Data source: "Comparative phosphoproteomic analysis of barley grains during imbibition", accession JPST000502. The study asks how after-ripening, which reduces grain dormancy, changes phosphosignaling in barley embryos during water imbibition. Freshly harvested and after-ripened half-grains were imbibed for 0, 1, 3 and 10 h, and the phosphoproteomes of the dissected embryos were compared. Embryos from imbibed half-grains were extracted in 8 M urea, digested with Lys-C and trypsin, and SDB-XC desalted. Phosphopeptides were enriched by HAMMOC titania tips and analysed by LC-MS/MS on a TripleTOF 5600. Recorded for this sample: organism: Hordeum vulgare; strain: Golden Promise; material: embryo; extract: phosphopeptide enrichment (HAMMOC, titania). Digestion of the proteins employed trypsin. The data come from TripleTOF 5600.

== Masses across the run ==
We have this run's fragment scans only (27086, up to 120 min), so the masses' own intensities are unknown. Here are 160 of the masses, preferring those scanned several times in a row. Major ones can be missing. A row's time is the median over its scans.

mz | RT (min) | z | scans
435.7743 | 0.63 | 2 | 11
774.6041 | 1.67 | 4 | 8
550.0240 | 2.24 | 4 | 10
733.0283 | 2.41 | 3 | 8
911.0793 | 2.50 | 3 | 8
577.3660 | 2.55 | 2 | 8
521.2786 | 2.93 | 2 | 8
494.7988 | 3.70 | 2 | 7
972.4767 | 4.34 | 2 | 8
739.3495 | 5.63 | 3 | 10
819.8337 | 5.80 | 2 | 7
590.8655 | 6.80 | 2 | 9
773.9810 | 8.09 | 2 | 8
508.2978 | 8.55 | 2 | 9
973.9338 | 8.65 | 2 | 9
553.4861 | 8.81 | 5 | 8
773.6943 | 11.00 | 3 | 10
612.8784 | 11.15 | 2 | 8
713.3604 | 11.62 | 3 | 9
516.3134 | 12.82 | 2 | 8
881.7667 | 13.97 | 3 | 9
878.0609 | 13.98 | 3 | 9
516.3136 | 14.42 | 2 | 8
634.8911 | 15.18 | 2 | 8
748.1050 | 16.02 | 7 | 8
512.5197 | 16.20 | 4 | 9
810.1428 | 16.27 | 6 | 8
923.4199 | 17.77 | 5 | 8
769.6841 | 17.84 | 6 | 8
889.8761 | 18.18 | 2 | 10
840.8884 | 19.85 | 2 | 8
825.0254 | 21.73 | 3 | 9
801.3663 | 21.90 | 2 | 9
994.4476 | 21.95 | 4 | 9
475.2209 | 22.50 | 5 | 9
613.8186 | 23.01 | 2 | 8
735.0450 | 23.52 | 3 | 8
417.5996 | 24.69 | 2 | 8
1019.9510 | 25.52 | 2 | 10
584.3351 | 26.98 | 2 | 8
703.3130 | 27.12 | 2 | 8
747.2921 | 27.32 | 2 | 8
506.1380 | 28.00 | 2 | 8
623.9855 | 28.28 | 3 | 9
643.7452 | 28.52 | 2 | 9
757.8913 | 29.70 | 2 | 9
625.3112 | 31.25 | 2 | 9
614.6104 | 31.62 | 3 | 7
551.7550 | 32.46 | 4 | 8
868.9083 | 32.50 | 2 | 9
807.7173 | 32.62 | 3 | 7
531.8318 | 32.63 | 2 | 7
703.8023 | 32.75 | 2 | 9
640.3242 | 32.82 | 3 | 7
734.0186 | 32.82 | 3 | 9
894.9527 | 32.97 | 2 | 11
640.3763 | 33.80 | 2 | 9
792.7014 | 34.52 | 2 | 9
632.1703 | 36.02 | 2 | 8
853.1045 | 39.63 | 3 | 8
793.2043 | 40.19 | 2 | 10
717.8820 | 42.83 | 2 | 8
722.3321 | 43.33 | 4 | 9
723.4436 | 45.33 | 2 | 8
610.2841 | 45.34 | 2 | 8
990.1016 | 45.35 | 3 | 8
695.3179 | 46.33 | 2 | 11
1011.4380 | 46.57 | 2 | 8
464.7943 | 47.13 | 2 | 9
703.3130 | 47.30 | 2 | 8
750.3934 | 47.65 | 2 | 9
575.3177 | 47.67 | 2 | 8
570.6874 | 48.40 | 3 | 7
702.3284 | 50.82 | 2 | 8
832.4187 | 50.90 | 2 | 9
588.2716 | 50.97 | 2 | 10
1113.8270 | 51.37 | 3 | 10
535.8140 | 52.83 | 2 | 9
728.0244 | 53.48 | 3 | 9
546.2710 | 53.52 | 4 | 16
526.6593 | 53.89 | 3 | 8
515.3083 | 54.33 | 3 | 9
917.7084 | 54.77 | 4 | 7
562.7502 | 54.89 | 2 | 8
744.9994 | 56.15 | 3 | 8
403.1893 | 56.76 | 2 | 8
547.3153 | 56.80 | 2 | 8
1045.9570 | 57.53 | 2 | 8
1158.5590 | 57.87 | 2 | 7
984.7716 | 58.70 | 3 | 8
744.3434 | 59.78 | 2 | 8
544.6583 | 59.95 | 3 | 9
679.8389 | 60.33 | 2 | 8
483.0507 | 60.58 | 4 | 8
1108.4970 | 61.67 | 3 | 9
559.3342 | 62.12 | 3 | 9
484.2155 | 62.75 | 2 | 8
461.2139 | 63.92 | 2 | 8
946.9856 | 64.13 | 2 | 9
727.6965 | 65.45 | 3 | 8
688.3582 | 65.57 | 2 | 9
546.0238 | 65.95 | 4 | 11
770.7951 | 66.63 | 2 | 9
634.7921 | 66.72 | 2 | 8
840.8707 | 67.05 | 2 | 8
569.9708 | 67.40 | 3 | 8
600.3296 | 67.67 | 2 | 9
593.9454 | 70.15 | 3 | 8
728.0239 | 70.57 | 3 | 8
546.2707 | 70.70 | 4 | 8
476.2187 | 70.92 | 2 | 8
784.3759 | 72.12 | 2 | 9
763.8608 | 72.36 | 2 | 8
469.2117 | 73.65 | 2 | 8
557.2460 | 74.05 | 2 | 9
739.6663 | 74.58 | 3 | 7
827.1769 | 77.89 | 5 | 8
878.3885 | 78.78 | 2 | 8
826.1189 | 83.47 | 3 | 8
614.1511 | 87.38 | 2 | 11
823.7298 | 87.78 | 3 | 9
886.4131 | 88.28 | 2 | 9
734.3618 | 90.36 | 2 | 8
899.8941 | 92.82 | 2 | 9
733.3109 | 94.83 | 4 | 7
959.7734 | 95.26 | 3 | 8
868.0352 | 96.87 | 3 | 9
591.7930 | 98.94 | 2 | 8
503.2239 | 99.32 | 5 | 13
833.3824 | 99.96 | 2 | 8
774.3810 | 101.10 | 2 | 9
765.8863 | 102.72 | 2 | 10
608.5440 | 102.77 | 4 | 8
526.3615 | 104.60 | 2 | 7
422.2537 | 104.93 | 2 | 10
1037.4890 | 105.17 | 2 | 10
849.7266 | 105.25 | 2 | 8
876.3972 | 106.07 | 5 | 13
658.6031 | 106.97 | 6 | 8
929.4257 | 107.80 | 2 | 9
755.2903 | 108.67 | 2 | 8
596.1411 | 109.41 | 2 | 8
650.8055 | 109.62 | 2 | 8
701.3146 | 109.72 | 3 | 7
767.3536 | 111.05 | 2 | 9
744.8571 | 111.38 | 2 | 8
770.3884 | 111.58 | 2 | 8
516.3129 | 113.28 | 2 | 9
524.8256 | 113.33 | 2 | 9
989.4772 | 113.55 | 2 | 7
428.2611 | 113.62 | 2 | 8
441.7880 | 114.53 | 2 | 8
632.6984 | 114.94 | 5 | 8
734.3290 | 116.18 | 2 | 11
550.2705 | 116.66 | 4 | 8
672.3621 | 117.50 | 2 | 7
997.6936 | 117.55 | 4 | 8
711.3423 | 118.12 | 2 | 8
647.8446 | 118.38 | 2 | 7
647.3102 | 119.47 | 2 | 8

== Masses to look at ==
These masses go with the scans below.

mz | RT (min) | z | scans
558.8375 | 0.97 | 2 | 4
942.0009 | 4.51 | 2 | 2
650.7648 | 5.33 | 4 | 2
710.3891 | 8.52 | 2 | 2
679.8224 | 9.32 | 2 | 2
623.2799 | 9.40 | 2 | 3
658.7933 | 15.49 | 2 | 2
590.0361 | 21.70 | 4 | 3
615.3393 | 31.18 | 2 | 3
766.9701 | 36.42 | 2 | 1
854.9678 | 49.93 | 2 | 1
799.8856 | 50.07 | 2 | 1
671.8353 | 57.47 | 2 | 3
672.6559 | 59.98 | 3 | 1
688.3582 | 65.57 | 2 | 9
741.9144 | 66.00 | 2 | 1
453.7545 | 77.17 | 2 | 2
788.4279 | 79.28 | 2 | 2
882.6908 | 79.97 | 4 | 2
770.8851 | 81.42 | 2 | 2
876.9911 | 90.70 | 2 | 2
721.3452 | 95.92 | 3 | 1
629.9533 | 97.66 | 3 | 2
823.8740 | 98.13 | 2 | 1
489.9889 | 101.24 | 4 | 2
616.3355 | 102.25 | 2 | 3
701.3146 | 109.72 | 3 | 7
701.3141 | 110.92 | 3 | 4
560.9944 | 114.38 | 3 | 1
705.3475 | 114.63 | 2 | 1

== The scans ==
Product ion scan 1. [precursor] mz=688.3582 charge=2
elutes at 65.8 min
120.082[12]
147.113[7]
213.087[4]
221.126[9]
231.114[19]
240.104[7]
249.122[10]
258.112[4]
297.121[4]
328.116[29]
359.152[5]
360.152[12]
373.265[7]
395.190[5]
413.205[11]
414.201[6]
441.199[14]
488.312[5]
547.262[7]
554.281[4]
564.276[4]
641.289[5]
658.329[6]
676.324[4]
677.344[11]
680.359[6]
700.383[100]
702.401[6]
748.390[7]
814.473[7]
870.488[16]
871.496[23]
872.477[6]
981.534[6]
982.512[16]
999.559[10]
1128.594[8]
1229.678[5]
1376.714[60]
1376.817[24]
Peak identities: 120.082: imm F; 147.113: y1; 213.087: internal PD; 221.126: a2; 231.114: b2-H2O; 249.122: b2; 359.152: internal TEQ; 360.152: b3-H2O; 441.199: internal LPDD; 488.312: y4; 554.281: internal PDDLI; 676.324: b6; 700.383: y6; 870.488: y8
Sequence: FTEQGLPDDLIK
Confidence: 0.90
Alternative assignments: none

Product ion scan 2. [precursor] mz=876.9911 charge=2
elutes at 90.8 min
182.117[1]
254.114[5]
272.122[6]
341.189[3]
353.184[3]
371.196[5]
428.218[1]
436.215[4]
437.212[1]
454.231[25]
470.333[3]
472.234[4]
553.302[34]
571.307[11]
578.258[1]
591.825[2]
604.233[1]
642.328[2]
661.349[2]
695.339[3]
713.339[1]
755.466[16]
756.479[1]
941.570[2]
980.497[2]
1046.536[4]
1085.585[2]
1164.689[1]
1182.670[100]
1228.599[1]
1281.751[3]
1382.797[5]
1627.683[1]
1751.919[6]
Peak identities: 254.114: b3-H2O; 272.122: b3; 353.184: b4-H2O; 371.196: b4; 454.231: b5-H2O; 470.333: y4; 472.234: b5; 553.302: b6-H2O; 571.307: b6; 755.466: y7; 941.570: y9; 980.497: b11-H2O; 1182.670: y12; 1281.751: y13; 1382.797: y14
Sequence: (ac)-AGTVTVPGSSVPSTPLLK
Confidence: 0.90
Alternative assignments: none

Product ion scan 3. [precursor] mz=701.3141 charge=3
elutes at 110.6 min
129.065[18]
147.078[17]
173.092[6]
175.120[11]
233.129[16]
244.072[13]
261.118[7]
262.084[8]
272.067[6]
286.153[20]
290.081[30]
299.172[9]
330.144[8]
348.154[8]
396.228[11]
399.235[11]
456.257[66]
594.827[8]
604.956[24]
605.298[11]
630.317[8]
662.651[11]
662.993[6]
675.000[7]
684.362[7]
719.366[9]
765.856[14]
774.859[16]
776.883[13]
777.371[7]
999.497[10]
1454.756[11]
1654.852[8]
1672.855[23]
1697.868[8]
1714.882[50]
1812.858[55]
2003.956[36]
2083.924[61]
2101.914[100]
Peak identities: 175.120: y1; 262.084: a2; 290.081: b2; 330.144: internal PYS-H2O; 348.154: internal PYS; 456.257: y4; 604.956: y16+++; 774.859: b14-H3PO4++; 1454.756: y14-H3PO4; 1714.882: y16-H3PO4; 1812.858: y16
Sequence: EC(cam)PYSVGGRPGRYS(ph)PPSR
Confidence: 0.85
Alternative assignments: EC(cam)PYS(ph)VGGRPGRYSPPSR 0.05
Localization is not certain.

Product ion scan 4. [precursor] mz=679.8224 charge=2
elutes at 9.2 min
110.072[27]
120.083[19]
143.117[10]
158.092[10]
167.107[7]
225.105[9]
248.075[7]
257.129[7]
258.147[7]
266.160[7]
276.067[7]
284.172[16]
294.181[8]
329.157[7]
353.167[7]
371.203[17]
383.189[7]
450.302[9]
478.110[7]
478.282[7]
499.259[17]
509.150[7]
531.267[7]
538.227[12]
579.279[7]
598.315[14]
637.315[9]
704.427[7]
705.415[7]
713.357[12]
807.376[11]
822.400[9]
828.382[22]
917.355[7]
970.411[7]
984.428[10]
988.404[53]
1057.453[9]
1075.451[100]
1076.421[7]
Peak identities: 110.072: imm H; 143.117: a2; 258.147: internal GIS; 266.160: y2-H2O; 276.067: internal C(cam)D; 284.172: y2; 371.203: y3; 499.259: y4; 531.267: b5; 538.227: y9++; 713.357: y6; 828.382: y7; 988.404: y8; 1057.453: b10-H2O; 1075.451: y9
Sequence: LGISC(cam)DDVQSHK
Confidence: 0.80
Alternative assignments: LGLSC(cam)DDVQSHK 0.20
These differ only by I and L, which have the same mass.

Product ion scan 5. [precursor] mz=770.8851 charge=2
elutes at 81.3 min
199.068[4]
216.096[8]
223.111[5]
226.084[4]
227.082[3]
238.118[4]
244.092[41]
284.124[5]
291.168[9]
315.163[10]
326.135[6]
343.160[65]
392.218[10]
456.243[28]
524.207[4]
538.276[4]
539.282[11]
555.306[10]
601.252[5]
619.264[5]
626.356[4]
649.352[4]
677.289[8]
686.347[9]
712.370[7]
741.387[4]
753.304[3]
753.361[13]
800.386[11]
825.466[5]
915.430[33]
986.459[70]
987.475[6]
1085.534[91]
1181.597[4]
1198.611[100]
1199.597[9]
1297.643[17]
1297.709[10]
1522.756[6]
Peak identities: 216.096: a2; 226.084: b2-H2O; 244.092: b2; 291.168: y3; 315.163: a3; 326.135: b3-NH3; 343.160: b3; 392.218: y4; 456.243: b4; 539.282: y5; 555.306: b5; 626.356: b6; 649.352: y12++; 686.347: y6; 741.387: b7; 800.386: y7; 915.430: y8; 986.459: y9; 1085.534: y10; 1181.597: y11-NH3; 1198.611: y11
Sequence: NEVIVADNFFTGSK
Confidence: 0.99
Alternative assignments: none

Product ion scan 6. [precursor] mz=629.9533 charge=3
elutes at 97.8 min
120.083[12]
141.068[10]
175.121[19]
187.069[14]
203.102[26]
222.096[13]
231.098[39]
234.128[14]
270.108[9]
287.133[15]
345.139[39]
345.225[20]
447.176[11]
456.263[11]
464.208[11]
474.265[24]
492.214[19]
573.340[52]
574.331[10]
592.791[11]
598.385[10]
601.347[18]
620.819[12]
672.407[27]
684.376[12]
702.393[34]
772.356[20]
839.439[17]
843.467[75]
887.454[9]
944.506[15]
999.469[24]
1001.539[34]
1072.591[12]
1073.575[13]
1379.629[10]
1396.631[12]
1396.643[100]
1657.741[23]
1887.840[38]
Peak identities: 120.083: imm F; 175.121: y1; 203.102: a2; 231.098: b2; 270.108: internal PDG; 345.139: b3; 456.263: y4-NH3; 492.214: b4; 592.791: y10++; 601.347: y5; 684.376: y6-H2O; 702.393: y6; 772.356: y13++; 839.439: y7; 999.469: y8; 1379.629: y12-NH3; 1396.643: y12; 1657.741: y14; 1887.840: parent
Sequence: TENFPDGQC(cam)HTQNLAR
Confidence: 0.99
Alternative assignments: none
Another precursor seems to contribute: GEAGTGNVVEAVR (2+), giving 345.225: y3; 573.340: y5; 672.407: y6; 843.467: y8; 1001.539: y10

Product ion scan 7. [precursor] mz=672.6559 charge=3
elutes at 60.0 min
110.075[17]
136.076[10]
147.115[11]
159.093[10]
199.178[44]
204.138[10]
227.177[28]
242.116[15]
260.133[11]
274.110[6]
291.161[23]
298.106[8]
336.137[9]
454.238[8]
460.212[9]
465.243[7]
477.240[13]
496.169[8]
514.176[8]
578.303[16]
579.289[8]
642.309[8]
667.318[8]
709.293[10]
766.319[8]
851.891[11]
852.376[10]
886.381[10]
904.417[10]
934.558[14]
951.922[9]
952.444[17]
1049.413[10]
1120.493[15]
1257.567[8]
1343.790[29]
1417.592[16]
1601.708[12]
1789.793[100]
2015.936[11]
Peak identities: 136.076: imm Y; 147.115: y1; 159.093: imm W; 199.178: a2; 204.138: y2; 227.177: b2; 291.161: y3; 460.212: y4-NH3; 477.240: y4; 514.176: internal C(cam)HTD; 578.303: y5; 709.293: y11++; 851.891: y14++; 886.381: y15-H2O++; 904.417: y7; 951.922: y16++; 1120.493: y9; 1257.567: y10; 1417.592: y11; 1601.708: y13; 1789.793: y15
Sequence: ILSTALC(cam)HTDYYTWSGK
Confidence: 0.99
Alternative assignments: none

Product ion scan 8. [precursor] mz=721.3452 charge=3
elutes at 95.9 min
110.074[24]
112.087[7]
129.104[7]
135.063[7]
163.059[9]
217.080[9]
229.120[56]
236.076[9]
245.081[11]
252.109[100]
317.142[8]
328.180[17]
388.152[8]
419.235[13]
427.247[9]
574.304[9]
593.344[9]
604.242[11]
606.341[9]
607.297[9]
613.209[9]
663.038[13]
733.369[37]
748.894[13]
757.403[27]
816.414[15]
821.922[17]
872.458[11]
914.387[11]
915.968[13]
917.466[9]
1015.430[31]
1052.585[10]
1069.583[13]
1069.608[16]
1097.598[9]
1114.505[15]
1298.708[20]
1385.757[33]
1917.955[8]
Peak identities: 112.087: imm R-NH3; 217.080: a2; 245.081: b2; 317.142: internal SSAA; 427.247: y8-H2O++; 606.341: y12++; 748.894: y15-NH3++; 757.403: y15++; 821.922: y16++; 872.458: y17++; 915.968: y18++; 1052.585: y10-NH3; 1069.608: y10; 1298.708: y13; 1385.757: y14; 1917.955: y19
Sequence: DESSTEQSSAAPTGSVRPLSR
Confidence: 0.90
Alternative assignments: none

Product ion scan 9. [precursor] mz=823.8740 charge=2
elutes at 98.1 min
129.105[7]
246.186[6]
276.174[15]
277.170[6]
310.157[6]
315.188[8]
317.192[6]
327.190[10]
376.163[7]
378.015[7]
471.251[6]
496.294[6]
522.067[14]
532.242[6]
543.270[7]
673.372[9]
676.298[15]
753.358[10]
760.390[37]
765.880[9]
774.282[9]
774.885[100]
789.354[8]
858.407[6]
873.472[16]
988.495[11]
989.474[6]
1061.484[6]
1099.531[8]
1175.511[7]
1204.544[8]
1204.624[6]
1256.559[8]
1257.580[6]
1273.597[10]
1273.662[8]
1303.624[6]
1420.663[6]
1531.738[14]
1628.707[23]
Peak identities: 129.105: y1-H2O; 246.186: y2; 276.174: b2; 471.251: y4-NH3; 673.372: y6; 676.298: b6-H3PO4; 760.390: y7; 774.282: b6; 774.885: parent-H3PO4++; 873.472: y8; 988.495: y9; 1061.484: b10-H3PO4; 1099.531: y10-H2O; 1175.511: b11-H3PO4; 1273.597: y12-H3PO4; 1303.624: b12-H3PO4; 1420.663: y13-H3PO4
Sequence: KFSS(ph)EDISGQNQVK
Confidence: 0.50
Alternative assignments: KFS(ph)SEDISGQNQVK 0.45
Localization is not certain.

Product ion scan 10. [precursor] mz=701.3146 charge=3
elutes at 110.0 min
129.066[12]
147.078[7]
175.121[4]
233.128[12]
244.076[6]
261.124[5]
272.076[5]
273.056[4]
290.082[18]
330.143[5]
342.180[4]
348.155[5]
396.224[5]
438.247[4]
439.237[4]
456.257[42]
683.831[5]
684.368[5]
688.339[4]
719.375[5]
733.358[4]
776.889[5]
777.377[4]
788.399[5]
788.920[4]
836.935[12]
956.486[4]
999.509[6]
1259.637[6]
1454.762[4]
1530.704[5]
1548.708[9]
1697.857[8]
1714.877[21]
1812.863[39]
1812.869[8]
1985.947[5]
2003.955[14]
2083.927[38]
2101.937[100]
The same precursor as scan 3. Shared peaks include that scan's b2, y1, y4 and y16.
Peak identities: 175.121: y1; 290.082: b2; 342.180: y3-NH3; 348.155: internal PYS; 438.247: y4-H2O; 439.237: y4-NH3; 456.257: y4; 683.831: y12++; 684.368: y13-H3PO4++; 688.339: y6-H3PO4; 733.358: y13++; 1454.762: y14-H3PO4; 1548.708: b14-H3PO4; 1714.877: y16-H3PO4; 1812.863: y16; 2101.937: parent
Sequence: EC(cam)PYSVGGRPGRYS(ph)PPSR
Confidence: 0.90
Alternative assignments: none

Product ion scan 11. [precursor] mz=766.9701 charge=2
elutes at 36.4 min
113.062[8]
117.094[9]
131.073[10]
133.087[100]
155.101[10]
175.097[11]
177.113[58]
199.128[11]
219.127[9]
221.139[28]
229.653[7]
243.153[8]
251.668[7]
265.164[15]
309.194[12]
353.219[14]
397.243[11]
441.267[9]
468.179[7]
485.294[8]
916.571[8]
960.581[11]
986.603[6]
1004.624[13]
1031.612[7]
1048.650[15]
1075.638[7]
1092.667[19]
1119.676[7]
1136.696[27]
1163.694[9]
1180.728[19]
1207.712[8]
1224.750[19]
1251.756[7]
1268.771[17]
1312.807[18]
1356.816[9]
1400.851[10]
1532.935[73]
Peak identities: -
Sequence: unknown

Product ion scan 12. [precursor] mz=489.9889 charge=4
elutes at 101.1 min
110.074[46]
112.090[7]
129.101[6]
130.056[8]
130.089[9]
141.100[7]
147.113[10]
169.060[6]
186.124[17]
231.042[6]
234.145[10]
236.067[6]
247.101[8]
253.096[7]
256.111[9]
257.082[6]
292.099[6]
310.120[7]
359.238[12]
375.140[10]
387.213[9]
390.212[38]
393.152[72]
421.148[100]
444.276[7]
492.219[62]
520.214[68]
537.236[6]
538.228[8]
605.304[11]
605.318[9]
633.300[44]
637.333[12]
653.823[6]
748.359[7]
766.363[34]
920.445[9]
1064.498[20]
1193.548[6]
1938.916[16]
Peak identities: 110.074: imm H; 147.113: y1; 169.060: b2-H2O; 234.145: y2; 253.096: internal DH; 421.148: b4-H2O; 444.276: y4; 520.214: b5-H2O; 538.228: b5; 633.300: b6-H2O; 653.823: y9++; 1193.548: y8
Sequence: EGDHVIIGQC(gsh)RPLSK
Confidence: 0.35
Alternative assignments: anything else 0.65

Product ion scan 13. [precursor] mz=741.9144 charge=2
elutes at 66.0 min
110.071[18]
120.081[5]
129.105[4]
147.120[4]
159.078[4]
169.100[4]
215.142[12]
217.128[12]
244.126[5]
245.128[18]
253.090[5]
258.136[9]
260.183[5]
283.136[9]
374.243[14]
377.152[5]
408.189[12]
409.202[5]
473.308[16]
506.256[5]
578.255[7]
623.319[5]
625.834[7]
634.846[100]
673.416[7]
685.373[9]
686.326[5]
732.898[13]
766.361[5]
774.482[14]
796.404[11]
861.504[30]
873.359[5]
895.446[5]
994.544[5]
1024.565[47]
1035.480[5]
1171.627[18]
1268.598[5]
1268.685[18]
Peak identities: 120.081: imm F; 215.142: b2; 245.128: internal PF; 374.243: y3; 408.189: internal PFY; 473.308: y4; 625.834: y11-H2O++; 634.846: y11++; 673.416: y6; 685.373: y12++; 732.898: parent-H2O++; 774.482: y7; 861.504: y8; 1024.565: y9; 1171.627: y10; 1268.685: y11
Sequence: LTPFYSTSIVVQK
Confidence: 0.99
Alternative assignments: none

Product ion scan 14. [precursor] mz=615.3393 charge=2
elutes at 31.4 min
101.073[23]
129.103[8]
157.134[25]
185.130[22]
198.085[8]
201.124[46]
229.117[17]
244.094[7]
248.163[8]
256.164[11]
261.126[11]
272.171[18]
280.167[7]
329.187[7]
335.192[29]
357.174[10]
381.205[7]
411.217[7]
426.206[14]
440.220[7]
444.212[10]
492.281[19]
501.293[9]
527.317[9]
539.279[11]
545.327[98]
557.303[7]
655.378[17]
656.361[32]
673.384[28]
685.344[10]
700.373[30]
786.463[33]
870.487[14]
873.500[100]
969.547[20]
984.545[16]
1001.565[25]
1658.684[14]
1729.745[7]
Peak identities: 129.103: y1-H2O; 201.124: a2; 229.117: b2; 248.163: y2; 329.187: a3; 335.192: y3; 357.174: b3; 426.206: b4-H2O; 444.212: b4; 492.281: y9-H2O++; 501.293: y9++; 527.317: y5-H2O; 539.279: b5-H2O; 545.327: y5; 557.303: b5; 655.378: y6-H2O; 656.361: y6-NH3; 673.384: y6; 685.344: b6; 786.463: y7; 873.500: y8; 984.545: y9-NH3; 1001.565: y9
Sequence: DLQSLQPLSTK
Confidence: 0.99
Alternative assignments: none

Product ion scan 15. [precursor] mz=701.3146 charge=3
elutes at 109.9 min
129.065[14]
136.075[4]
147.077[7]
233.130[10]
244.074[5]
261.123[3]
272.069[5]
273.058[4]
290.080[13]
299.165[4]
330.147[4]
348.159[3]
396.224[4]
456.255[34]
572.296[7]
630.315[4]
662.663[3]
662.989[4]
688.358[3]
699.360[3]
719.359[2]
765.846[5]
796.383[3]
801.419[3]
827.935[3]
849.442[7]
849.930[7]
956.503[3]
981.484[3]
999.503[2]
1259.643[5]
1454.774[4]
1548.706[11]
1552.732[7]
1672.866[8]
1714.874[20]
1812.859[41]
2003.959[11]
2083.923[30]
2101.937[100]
Peak identities: 136.075: imm Y; 272.069: b2-H2O; 290.080: b2; 456.255: y4; 1454.774: y14-H3PO4; 1548.706: b14-H3PO4; 1552.732: y14; 1714.874: y16-H3PO4; 1812.859: y16; 2101.937: parent
Sequence: EC(cam)PYSVGGRPGRYS(ph)PPSR
Confidence: 0.35
Alternative assignments: EC(cam)PYS(ph)VGGRPGRYSPPSR 0.25; anything else 0.40
Localization is not certain.

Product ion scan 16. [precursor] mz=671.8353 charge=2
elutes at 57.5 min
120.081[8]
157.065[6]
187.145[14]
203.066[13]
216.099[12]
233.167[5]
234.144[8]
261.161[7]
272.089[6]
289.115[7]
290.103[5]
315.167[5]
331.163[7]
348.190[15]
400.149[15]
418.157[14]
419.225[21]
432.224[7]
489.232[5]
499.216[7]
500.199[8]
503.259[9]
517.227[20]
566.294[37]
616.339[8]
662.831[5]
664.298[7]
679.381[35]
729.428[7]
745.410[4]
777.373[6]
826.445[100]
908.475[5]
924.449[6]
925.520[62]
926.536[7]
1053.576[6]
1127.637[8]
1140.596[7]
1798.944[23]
Peak identities: 120.081: imm F; 203.066: b2; 216.099: internal SQ; 233.167: internal FL-CO; 234.144: y2; 261.161: internal FL; 272.089: b3-H2O; 290.103: b3; 315.167: internal SQV; 331.163: y3-NH3; 348.190: y3; 400.149: b4-H2O; 418.157: b4; 419.225: y4; 489.232: a5; 499.216: b5-H2O; 500.199: b5-NH3; 517.227: b5; 566.294: y5; 662.831: parent-H2O++; 664.298: b6; 679.381: y6; 777.373: b7; 826.445: y7; 908.475: y8-NH3; 924.449: b8; 925.520: y8; 1053.576: y9; 1140.596: y10
Sequence: SDSQVFLFANSK
Confidence: 0.99
Alternative assignments: none

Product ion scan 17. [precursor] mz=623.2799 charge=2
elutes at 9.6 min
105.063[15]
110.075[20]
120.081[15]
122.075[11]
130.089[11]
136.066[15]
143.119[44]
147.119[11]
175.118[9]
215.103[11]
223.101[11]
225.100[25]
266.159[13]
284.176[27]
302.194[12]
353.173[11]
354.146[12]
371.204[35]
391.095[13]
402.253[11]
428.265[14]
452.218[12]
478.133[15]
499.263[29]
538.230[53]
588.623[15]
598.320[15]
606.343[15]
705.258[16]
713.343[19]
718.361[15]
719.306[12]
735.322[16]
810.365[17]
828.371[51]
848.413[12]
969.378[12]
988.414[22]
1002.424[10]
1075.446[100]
Peak identities: 143.119: a2; 215.103: internal DV; 225.100: internal SH; 266.159: y2-H2O; 284.176: y2; 371.204: y3; 391.095: internal C(cam)DD; 499.263: y4; 538.230: y9++; 598.320: y5; 810.365: y7-H2O; 828.371: y7; 988.414: y8; 1075.446: y9
Sequence: GISC(cam)DDVQSHK
Confidence: 0.80
Alternative assignments: GLSC(cam)DDVQSHK 0.20
These differ only by I and L, which have the same mass.

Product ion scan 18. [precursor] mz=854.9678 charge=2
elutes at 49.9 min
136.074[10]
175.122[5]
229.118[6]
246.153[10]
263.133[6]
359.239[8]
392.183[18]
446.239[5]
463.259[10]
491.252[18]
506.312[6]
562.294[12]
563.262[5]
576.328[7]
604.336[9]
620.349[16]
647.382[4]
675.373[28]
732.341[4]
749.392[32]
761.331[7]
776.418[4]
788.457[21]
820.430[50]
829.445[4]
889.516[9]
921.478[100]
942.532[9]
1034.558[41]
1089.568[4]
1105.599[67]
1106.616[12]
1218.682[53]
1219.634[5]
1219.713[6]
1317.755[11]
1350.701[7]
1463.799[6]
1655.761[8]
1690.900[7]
Peak identities: 136.074: imm Y; 175.122: y1; 229.118: b2; 246.153: y2; 359.239: y3; 392.183: b3; 446.239: internal NFLA; 463.259: a4; 491.252: b4; 506.312: y4; 604.336: b5; 620.349: y5; 675.373: b6; 749.392: y6; 788.457: b7; 820.430: y7; 889.516: b8; 921.478: y8; 942.532: b9-H2O; 1034.558: y9; 1089.568: b10; 1105.599: y10; 1218.682: y11; 1317.755: y12; 1350.701: b12; 1463.799: b13
Sequence: LDYVLALTAENFLAR
Confidence: 0.99
Alternative assignments: none

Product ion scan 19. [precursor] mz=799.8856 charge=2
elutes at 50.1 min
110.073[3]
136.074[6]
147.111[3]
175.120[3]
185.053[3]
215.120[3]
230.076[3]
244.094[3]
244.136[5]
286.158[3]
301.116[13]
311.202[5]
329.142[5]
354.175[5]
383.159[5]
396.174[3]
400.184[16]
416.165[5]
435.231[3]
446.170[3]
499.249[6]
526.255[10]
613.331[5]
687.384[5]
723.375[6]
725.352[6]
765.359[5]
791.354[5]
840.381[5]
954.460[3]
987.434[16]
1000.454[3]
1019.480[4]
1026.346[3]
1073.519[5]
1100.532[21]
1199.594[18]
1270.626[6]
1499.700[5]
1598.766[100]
Peak identities: 136.074: imm Y; 147.111: y1; 301.116: internal N(deam)NA; 329.142: b3; 383.159: b4-NH3; 400.184: b4; 499.249: b5; 526.255: y4; 725.352: y6; 840.381: y7; 987.434: y8; 1073.519: b10; 1100.532: y9; 1199.594: y10; 1270.626: y11; 1499.700: y13; 1598.766: parent
Sequence: VN(deam)NAVLFDQATYDK
Confidence: 0.85
Alternative assignments: VNN(deam)AVLFDQATYDK 0.15
Localization is not certain.

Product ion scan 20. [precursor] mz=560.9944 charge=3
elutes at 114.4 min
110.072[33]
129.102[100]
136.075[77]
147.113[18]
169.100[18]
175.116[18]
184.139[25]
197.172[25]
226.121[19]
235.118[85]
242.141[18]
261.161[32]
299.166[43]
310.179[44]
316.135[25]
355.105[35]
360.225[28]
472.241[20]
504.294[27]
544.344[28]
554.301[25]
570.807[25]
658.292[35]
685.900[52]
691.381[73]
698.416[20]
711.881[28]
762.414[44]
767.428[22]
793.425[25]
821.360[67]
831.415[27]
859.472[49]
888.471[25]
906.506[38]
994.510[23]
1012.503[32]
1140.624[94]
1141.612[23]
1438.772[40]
Peak identities: 110.072: imm H; 129.102: y1-H2O; 136.075: imm Y; 147.113: y1; 310.179: y2; 570.807: y9++; 685.900: b12++; 767.428: b13++; 793.425: y6; 906.506: y7; 1140.624: y9; 1438.772: y12
Sequence: KIQGIPHLRPTEYK via the M+1 peak
Confidence: 0.85
Alternative assignments: anything else 0.15

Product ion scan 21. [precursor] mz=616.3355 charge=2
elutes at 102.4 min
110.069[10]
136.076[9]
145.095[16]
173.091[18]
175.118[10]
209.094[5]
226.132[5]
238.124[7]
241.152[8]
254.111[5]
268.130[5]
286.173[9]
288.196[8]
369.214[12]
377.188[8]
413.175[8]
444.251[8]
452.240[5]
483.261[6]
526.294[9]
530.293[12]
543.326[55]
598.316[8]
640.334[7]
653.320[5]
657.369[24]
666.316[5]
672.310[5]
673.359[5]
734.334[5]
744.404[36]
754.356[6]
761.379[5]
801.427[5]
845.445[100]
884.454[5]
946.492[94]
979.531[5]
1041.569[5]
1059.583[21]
Peak identities: 145.095: a2; 173.091: b2; 175.118: y1; 286.173: b3; 369.214: b4-H2O; 526.294: y5-NH3; 530.293: y10++; 543.326: y5; 640.334: y6-NH3; 657.369: y6; 672.310: b7-NH3; 744.404: y7; 845.445: y8; 946.492: y9; 1041.569: y10-H2O; 1059.583: y10
Sequence: TALTTSNPSALR
Confidence: 0.99
Alternative assignments: none

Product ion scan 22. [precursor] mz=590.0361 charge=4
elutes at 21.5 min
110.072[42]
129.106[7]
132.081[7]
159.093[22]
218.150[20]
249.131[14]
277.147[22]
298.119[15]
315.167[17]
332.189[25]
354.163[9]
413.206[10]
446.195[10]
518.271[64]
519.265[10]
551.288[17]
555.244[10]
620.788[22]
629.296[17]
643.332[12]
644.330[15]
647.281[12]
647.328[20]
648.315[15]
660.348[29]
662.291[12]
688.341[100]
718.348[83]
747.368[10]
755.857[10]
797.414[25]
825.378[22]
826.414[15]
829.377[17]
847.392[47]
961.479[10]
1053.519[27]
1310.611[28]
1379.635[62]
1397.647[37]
Peak identities: 110.072: imm H; 159.093: imm W; 218.150: y2; 315.167: y3-NH3; 332.189: y3; 413.206: b6++; 518.271: y4; 551.288: b4; 629.296: y5-H2O; 660.348: a5; 688.341: b5; 718.348: y6; 747.368: b13-NH3++; 755.857: b13++; 829.377: y7-H2O; 847.392: y7; 1053.519: b8; 1310.611: b11; 1379.635: b12-H2O; 1397.647: b12
Sequence: RHWAHHLDEGASLEAEWNAK
Confidence: 0.99
Alternative assignments: none

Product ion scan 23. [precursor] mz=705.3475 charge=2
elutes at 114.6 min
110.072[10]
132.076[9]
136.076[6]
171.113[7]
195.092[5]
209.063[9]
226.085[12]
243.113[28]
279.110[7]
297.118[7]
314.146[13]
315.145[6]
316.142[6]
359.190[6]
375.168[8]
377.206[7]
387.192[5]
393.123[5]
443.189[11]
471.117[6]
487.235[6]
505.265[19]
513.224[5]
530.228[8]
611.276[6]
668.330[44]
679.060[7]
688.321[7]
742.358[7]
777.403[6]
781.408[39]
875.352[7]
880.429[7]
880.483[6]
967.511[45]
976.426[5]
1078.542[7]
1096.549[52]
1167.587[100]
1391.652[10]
Peak identities: 136.076: imm Y; 226.085: b2-NH3; 243.113: b2; 297.118: b3-NH3; 314.146: b3; 359.190: y3-H2O; 377.206: y3; 443.189: b4; 505.265: y4; 530.228: b5; 611.276: b6-H2O; 668.330: y5; 742.358: b7; 781.408: y6; 880.483: y7; 967.511: y8; 1078.542: y9-H2O; 1096.549: y9; 1167.587: y10
Sequence: NQAESVIYQTEK
Confidence: 0.99
Alternative assignments: none

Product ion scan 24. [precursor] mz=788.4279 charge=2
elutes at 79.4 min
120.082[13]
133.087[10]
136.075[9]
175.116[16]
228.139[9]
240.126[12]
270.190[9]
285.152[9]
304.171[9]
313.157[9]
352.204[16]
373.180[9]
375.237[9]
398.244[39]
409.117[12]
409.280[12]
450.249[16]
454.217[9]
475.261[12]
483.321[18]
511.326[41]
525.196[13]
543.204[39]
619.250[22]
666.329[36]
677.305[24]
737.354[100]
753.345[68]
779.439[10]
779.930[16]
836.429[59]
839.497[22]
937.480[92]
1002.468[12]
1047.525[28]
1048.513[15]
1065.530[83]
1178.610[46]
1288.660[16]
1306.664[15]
Peak identities: 120.082: imm F; 175.116: y1; 398.244: b4; 450.249: y3; 511.326: b5; 666.329: y5; 737.354: y6; 779.930: parent-NH3++; 836.429: y7; 839.497: b8; 937.480: y8; 1047.525: y9-H2O; 1048.513: y9-NH3; 1065.530: y9; 1178.610: y10; 1288.660: y11-H2O; 1306.664: y11
Sequence: LGVQLQTVATDFQR
Confidence: 0.99
Alternative assignments: none

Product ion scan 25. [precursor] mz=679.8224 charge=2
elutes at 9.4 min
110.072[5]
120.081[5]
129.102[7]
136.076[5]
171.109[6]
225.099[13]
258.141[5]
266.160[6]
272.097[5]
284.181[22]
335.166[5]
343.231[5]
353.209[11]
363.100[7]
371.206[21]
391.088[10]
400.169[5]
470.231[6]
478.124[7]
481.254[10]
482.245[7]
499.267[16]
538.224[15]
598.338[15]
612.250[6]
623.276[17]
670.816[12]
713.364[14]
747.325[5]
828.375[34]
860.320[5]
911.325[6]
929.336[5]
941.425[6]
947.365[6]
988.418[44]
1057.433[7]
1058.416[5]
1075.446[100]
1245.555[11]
Peak identities: 110.072: imm H; 129.102: y1-H2O; 225.099: internal SH; 266.160: y2-H2O; 363.100: internal SC(cam)D; 371.206: y3; 478.124: internal SC(cam)DD; 481.254: y4-H2O; 482.245: y4-NH3; 499.267: y4; 538.224: y9++; 598.338: y5; 623.276: y11++; 670.816: parent-H2O++; 713.364: y6; 828.375: y7; 988.418: y8; 1057.433: y9-H2O; 1058.416: y9-NH3; 1075.446: y9; 1245.555: y11
Sequence: LGISC(cam)DDVQSHK
Confidence: 0.80
Alternative assignments: LGLSC(cam)DDVQSHK 0.20
These differ only by I and L, which have the same mass.

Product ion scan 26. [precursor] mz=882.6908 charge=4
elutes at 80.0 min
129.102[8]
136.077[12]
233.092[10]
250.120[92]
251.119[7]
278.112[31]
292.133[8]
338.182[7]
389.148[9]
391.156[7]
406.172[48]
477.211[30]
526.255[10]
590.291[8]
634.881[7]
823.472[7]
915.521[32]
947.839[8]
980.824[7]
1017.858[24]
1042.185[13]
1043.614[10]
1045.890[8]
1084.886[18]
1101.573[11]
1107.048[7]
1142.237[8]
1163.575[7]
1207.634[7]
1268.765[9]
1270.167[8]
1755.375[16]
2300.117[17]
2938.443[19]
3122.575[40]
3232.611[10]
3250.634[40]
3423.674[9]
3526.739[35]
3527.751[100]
Peak identities: 129.102: y1-H2O; 136.077: imm Y; 250.120: a2; 278.112: b2; 292.133: internal YQ; 338.182: internal ISH; 389.148: b3-NH3; 406.172: b3; 477.211: b4; 590.291: b5; 634.881: y12++; 915.521: y9; 1017.858: y28+++; 1043.614: y10; 1101.573: y21-H3PO4++; 1107.048: y20++; 1268.765: y12; 1270.167: y24-H3PO4++; 2300.117: y21; 2938.443: y27; 3122.575: y29; 3232.611: y30-H2O; 3250.634: y30; 3527.751: parent
Sequence: NYQAISTISHISFAEDESVS(ph)PKKPTSIAEVAK
Confidence: 0.70
Alternative assignments: NYQAISTISHISFAEDES(ph)VSPKKPTSIAEVAK 0.15; anything else 0.15
Localization is not certain.

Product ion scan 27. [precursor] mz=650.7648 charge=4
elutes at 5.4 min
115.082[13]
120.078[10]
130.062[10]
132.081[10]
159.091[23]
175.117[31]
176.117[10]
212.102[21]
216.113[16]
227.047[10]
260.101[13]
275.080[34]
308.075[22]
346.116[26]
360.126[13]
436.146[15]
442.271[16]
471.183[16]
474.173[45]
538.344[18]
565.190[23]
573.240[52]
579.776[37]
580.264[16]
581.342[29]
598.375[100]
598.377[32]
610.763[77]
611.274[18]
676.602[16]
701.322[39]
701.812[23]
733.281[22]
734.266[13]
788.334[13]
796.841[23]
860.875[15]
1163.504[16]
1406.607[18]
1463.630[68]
Peak identities: -
Sequence: unidentified

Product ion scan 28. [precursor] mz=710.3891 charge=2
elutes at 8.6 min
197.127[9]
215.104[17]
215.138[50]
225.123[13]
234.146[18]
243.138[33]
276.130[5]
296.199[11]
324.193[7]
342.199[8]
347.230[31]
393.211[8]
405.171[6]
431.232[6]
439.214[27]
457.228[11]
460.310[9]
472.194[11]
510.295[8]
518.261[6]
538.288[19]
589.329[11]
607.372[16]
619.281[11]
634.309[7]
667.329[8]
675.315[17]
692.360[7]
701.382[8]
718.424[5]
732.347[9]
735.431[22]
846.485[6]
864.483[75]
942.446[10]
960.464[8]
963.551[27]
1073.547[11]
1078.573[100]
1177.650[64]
Peak identities: 215.138: a2; 225.123: b2-H2O; 234.146: y2; 243.138: b2; 324.193: b3-H2O; 342.199: b3; 347.230: y3; 439.214: b4-H2O; 457.228: b4; 460.310: y4; 518.261: internal EQFL; 538.288: b5-H2O; 589.329: y10++; 607.372: y5; 667.329: b6-H2O; 701.382: parent-H2O++; 718.424: y6-NH3; 735.431: y6; 846.485: y7-H2O; 864.483: y7; 942.446: b8-H2O; 960.464: b8; 963.551: y8; 1073.547: b9; 1078.573: y9; 1177.650: y10
Sequence: ELVDVEQFLISK
Confidence: 0.99
Alternative assignments: none

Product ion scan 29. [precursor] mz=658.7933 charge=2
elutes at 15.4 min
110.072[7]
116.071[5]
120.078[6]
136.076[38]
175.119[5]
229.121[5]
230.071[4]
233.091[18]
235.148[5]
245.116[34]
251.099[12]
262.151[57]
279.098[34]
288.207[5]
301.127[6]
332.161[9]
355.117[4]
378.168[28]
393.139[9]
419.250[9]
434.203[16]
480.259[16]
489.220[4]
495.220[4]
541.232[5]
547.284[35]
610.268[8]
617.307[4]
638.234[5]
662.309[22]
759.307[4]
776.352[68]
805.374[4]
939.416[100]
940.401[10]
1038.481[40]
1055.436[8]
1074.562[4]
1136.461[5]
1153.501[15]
Peak identities: 136.076: imm Y; 175.119: y1; 251.099: a2; 262.151: y2; 279.098: b2; 378.168: b3; 393.139: internal YND; 434.203: y4; 541.232: b4; 547.284: y5; 662.309: y6; 776.352: y7; 939.416: y8; 940.401: b8; 1038.481: y9; 1055.436: b9; 1153.501: y10
Sequence: YDVYNDLGDSR
Confidence: 0.99
Alternative assignments: none

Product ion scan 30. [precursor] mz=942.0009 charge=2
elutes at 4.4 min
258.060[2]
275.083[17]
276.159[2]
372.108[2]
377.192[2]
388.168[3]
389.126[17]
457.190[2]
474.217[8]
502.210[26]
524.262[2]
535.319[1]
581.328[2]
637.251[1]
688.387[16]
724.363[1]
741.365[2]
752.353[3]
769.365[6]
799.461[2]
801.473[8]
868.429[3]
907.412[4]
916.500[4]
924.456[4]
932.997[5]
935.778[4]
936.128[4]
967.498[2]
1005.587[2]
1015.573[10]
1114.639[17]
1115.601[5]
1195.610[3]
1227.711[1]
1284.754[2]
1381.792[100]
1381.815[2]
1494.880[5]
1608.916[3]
Peak identities: 275.083: b2; 276.159: y2; 388.168: internal C(cam)NL; 389.126: b3; 474.217: a4; 502.210: b4; 581.328: internal PGIVVD; 688.387: y6; 752.353: b7-NH3; 769.365: b7; 801.473: y7; 868.429: b8; 916.500: y8; 932.997: parent-H2O++; 967.498: b9; 1015.573: y9; 1114.639: y10; 1195.610: b11; 1227.711: y11; 1284.754: y12; 1381.792: y13; 1494.880: y14; 1608.916: y15
Sequence: NC(cam)NLPGIVVDLPTLTEK
Confidence: 0.99
Alternative assignments: none

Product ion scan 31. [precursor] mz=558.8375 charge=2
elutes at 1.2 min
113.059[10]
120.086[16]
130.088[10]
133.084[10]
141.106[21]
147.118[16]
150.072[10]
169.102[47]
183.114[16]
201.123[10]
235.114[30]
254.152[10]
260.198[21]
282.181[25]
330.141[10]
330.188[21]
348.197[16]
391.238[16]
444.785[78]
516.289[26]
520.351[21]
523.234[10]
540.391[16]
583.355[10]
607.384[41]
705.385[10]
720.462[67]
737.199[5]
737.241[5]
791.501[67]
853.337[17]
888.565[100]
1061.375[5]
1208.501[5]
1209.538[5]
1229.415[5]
Peak identities: 130.088: y1-NH3; 201.123: a2; 260.198: y2; 282.181: internal PAI; 444.785: y8++; 520.351: y4; 607.384: y5; 720.462: y6; 791.501: y7; 888.565: y8
Sequence: LDPAISFLLK
Confidence: 0.99
Alternative assignments: none

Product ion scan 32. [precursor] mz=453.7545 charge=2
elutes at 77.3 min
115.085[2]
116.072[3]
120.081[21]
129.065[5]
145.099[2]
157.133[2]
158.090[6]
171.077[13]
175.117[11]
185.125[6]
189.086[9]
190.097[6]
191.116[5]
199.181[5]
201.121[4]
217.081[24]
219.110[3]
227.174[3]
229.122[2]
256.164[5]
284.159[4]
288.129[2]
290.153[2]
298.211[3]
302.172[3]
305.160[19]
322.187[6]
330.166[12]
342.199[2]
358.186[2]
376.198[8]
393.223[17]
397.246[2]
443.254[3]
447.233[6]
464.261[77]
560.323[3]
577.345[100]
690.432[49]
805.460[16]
Peak identities: 120.081: imm F; 158.090: y1-NH3; 175.117: y1; 189.086: a2; 199.181: internal LI-CO; 201.121: internal SL; 217.081: b2; 227.174: internal LI; 256.164: internal IAA; 298.211: internal LIA; 302.172: a3; 305.160: y2-NH3; 322.187: y2; 330.166: b3; 376.198: y3-NH3; 393.223: y3; 443.254: b4; 447.233: y4-NH3; 464.261: y4; 560.323: y5-NH3; 577.345: y5; 690.432: y6
Sequence: ESLIAAFR
Confidence: 0.95
Alternative assignments: none

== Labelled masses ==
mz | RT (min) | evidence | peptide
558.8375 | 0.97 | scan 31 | LDPAISFLLK
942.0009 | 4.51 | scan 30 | NC(cam)NLPGIVVDLPTLTEK
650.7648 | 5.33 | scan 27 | unassigned
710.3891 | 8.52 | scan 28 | ELVDVEQFLISK
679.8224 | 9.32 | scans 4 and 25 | LGISC(cam)DDVQSHK (I or L uncertain)
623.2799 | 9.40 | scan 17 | GISC(cam)DDVQSHK (I or L uncertain)
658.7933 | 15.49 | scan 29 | YDVYNDLGDSR
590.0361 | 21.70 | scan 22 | RHWAHHLDEGASLEAEWNAK
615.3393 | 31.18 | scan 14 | DLQSLQPLSTK
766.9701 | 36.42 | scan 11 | unassigned
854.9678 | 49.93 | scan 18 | LDYVLALTAENFLAR
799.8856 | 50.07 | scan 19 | VN(deam)NAVLFDQATYDK (site uncertain)
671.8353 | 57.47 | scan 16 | SDSQVFLFANSK
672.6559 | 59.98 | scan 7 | ILSTALC(cam)HTDYYTWSGK
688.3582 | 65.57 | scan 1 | FTEQGLPDDLIK
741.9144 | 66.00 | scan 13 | LTPFYSTSIVVQK
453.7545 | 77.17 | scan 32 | ESLIAAFR
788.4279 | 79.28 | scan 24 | LGVQLQTVATDFQR
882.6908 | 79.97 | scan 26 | NYQAISTISHISFAEDESVS(ph)PKKPTSIAEVAK (site uncertain)
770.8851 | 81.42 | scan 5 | NEVIVADNFFTGSK
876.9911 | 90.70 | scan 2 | (ac)-AGTVTVPGSSVPSTPLLK
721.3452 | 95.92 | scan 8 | DESSTEQSSAAPTGSVRPLSR
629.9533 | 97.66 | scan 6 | TENFPDGQC(cam)HTQNLAR
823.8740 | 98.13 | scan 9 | KFSS(ph)EDISGQNQVK (site uncertain)
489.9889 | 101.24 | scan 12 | EGDHVIIGQC(gsh)RPLSK (only a guess)
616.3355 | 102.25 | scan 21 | TALTTSNPSALR
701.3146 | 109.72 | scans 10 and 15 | EC(cam)PYSVGGRPGRYS(ph)PPSR
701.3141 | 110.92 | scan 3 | EC(cam)PYSVGGRPGRYS(ph)PPSR (site uncertain)
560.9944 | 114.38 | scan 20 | KIQGIPHLRPTEYK via the M+1 peak
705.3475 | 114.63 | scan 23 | NQAESVIYQTEK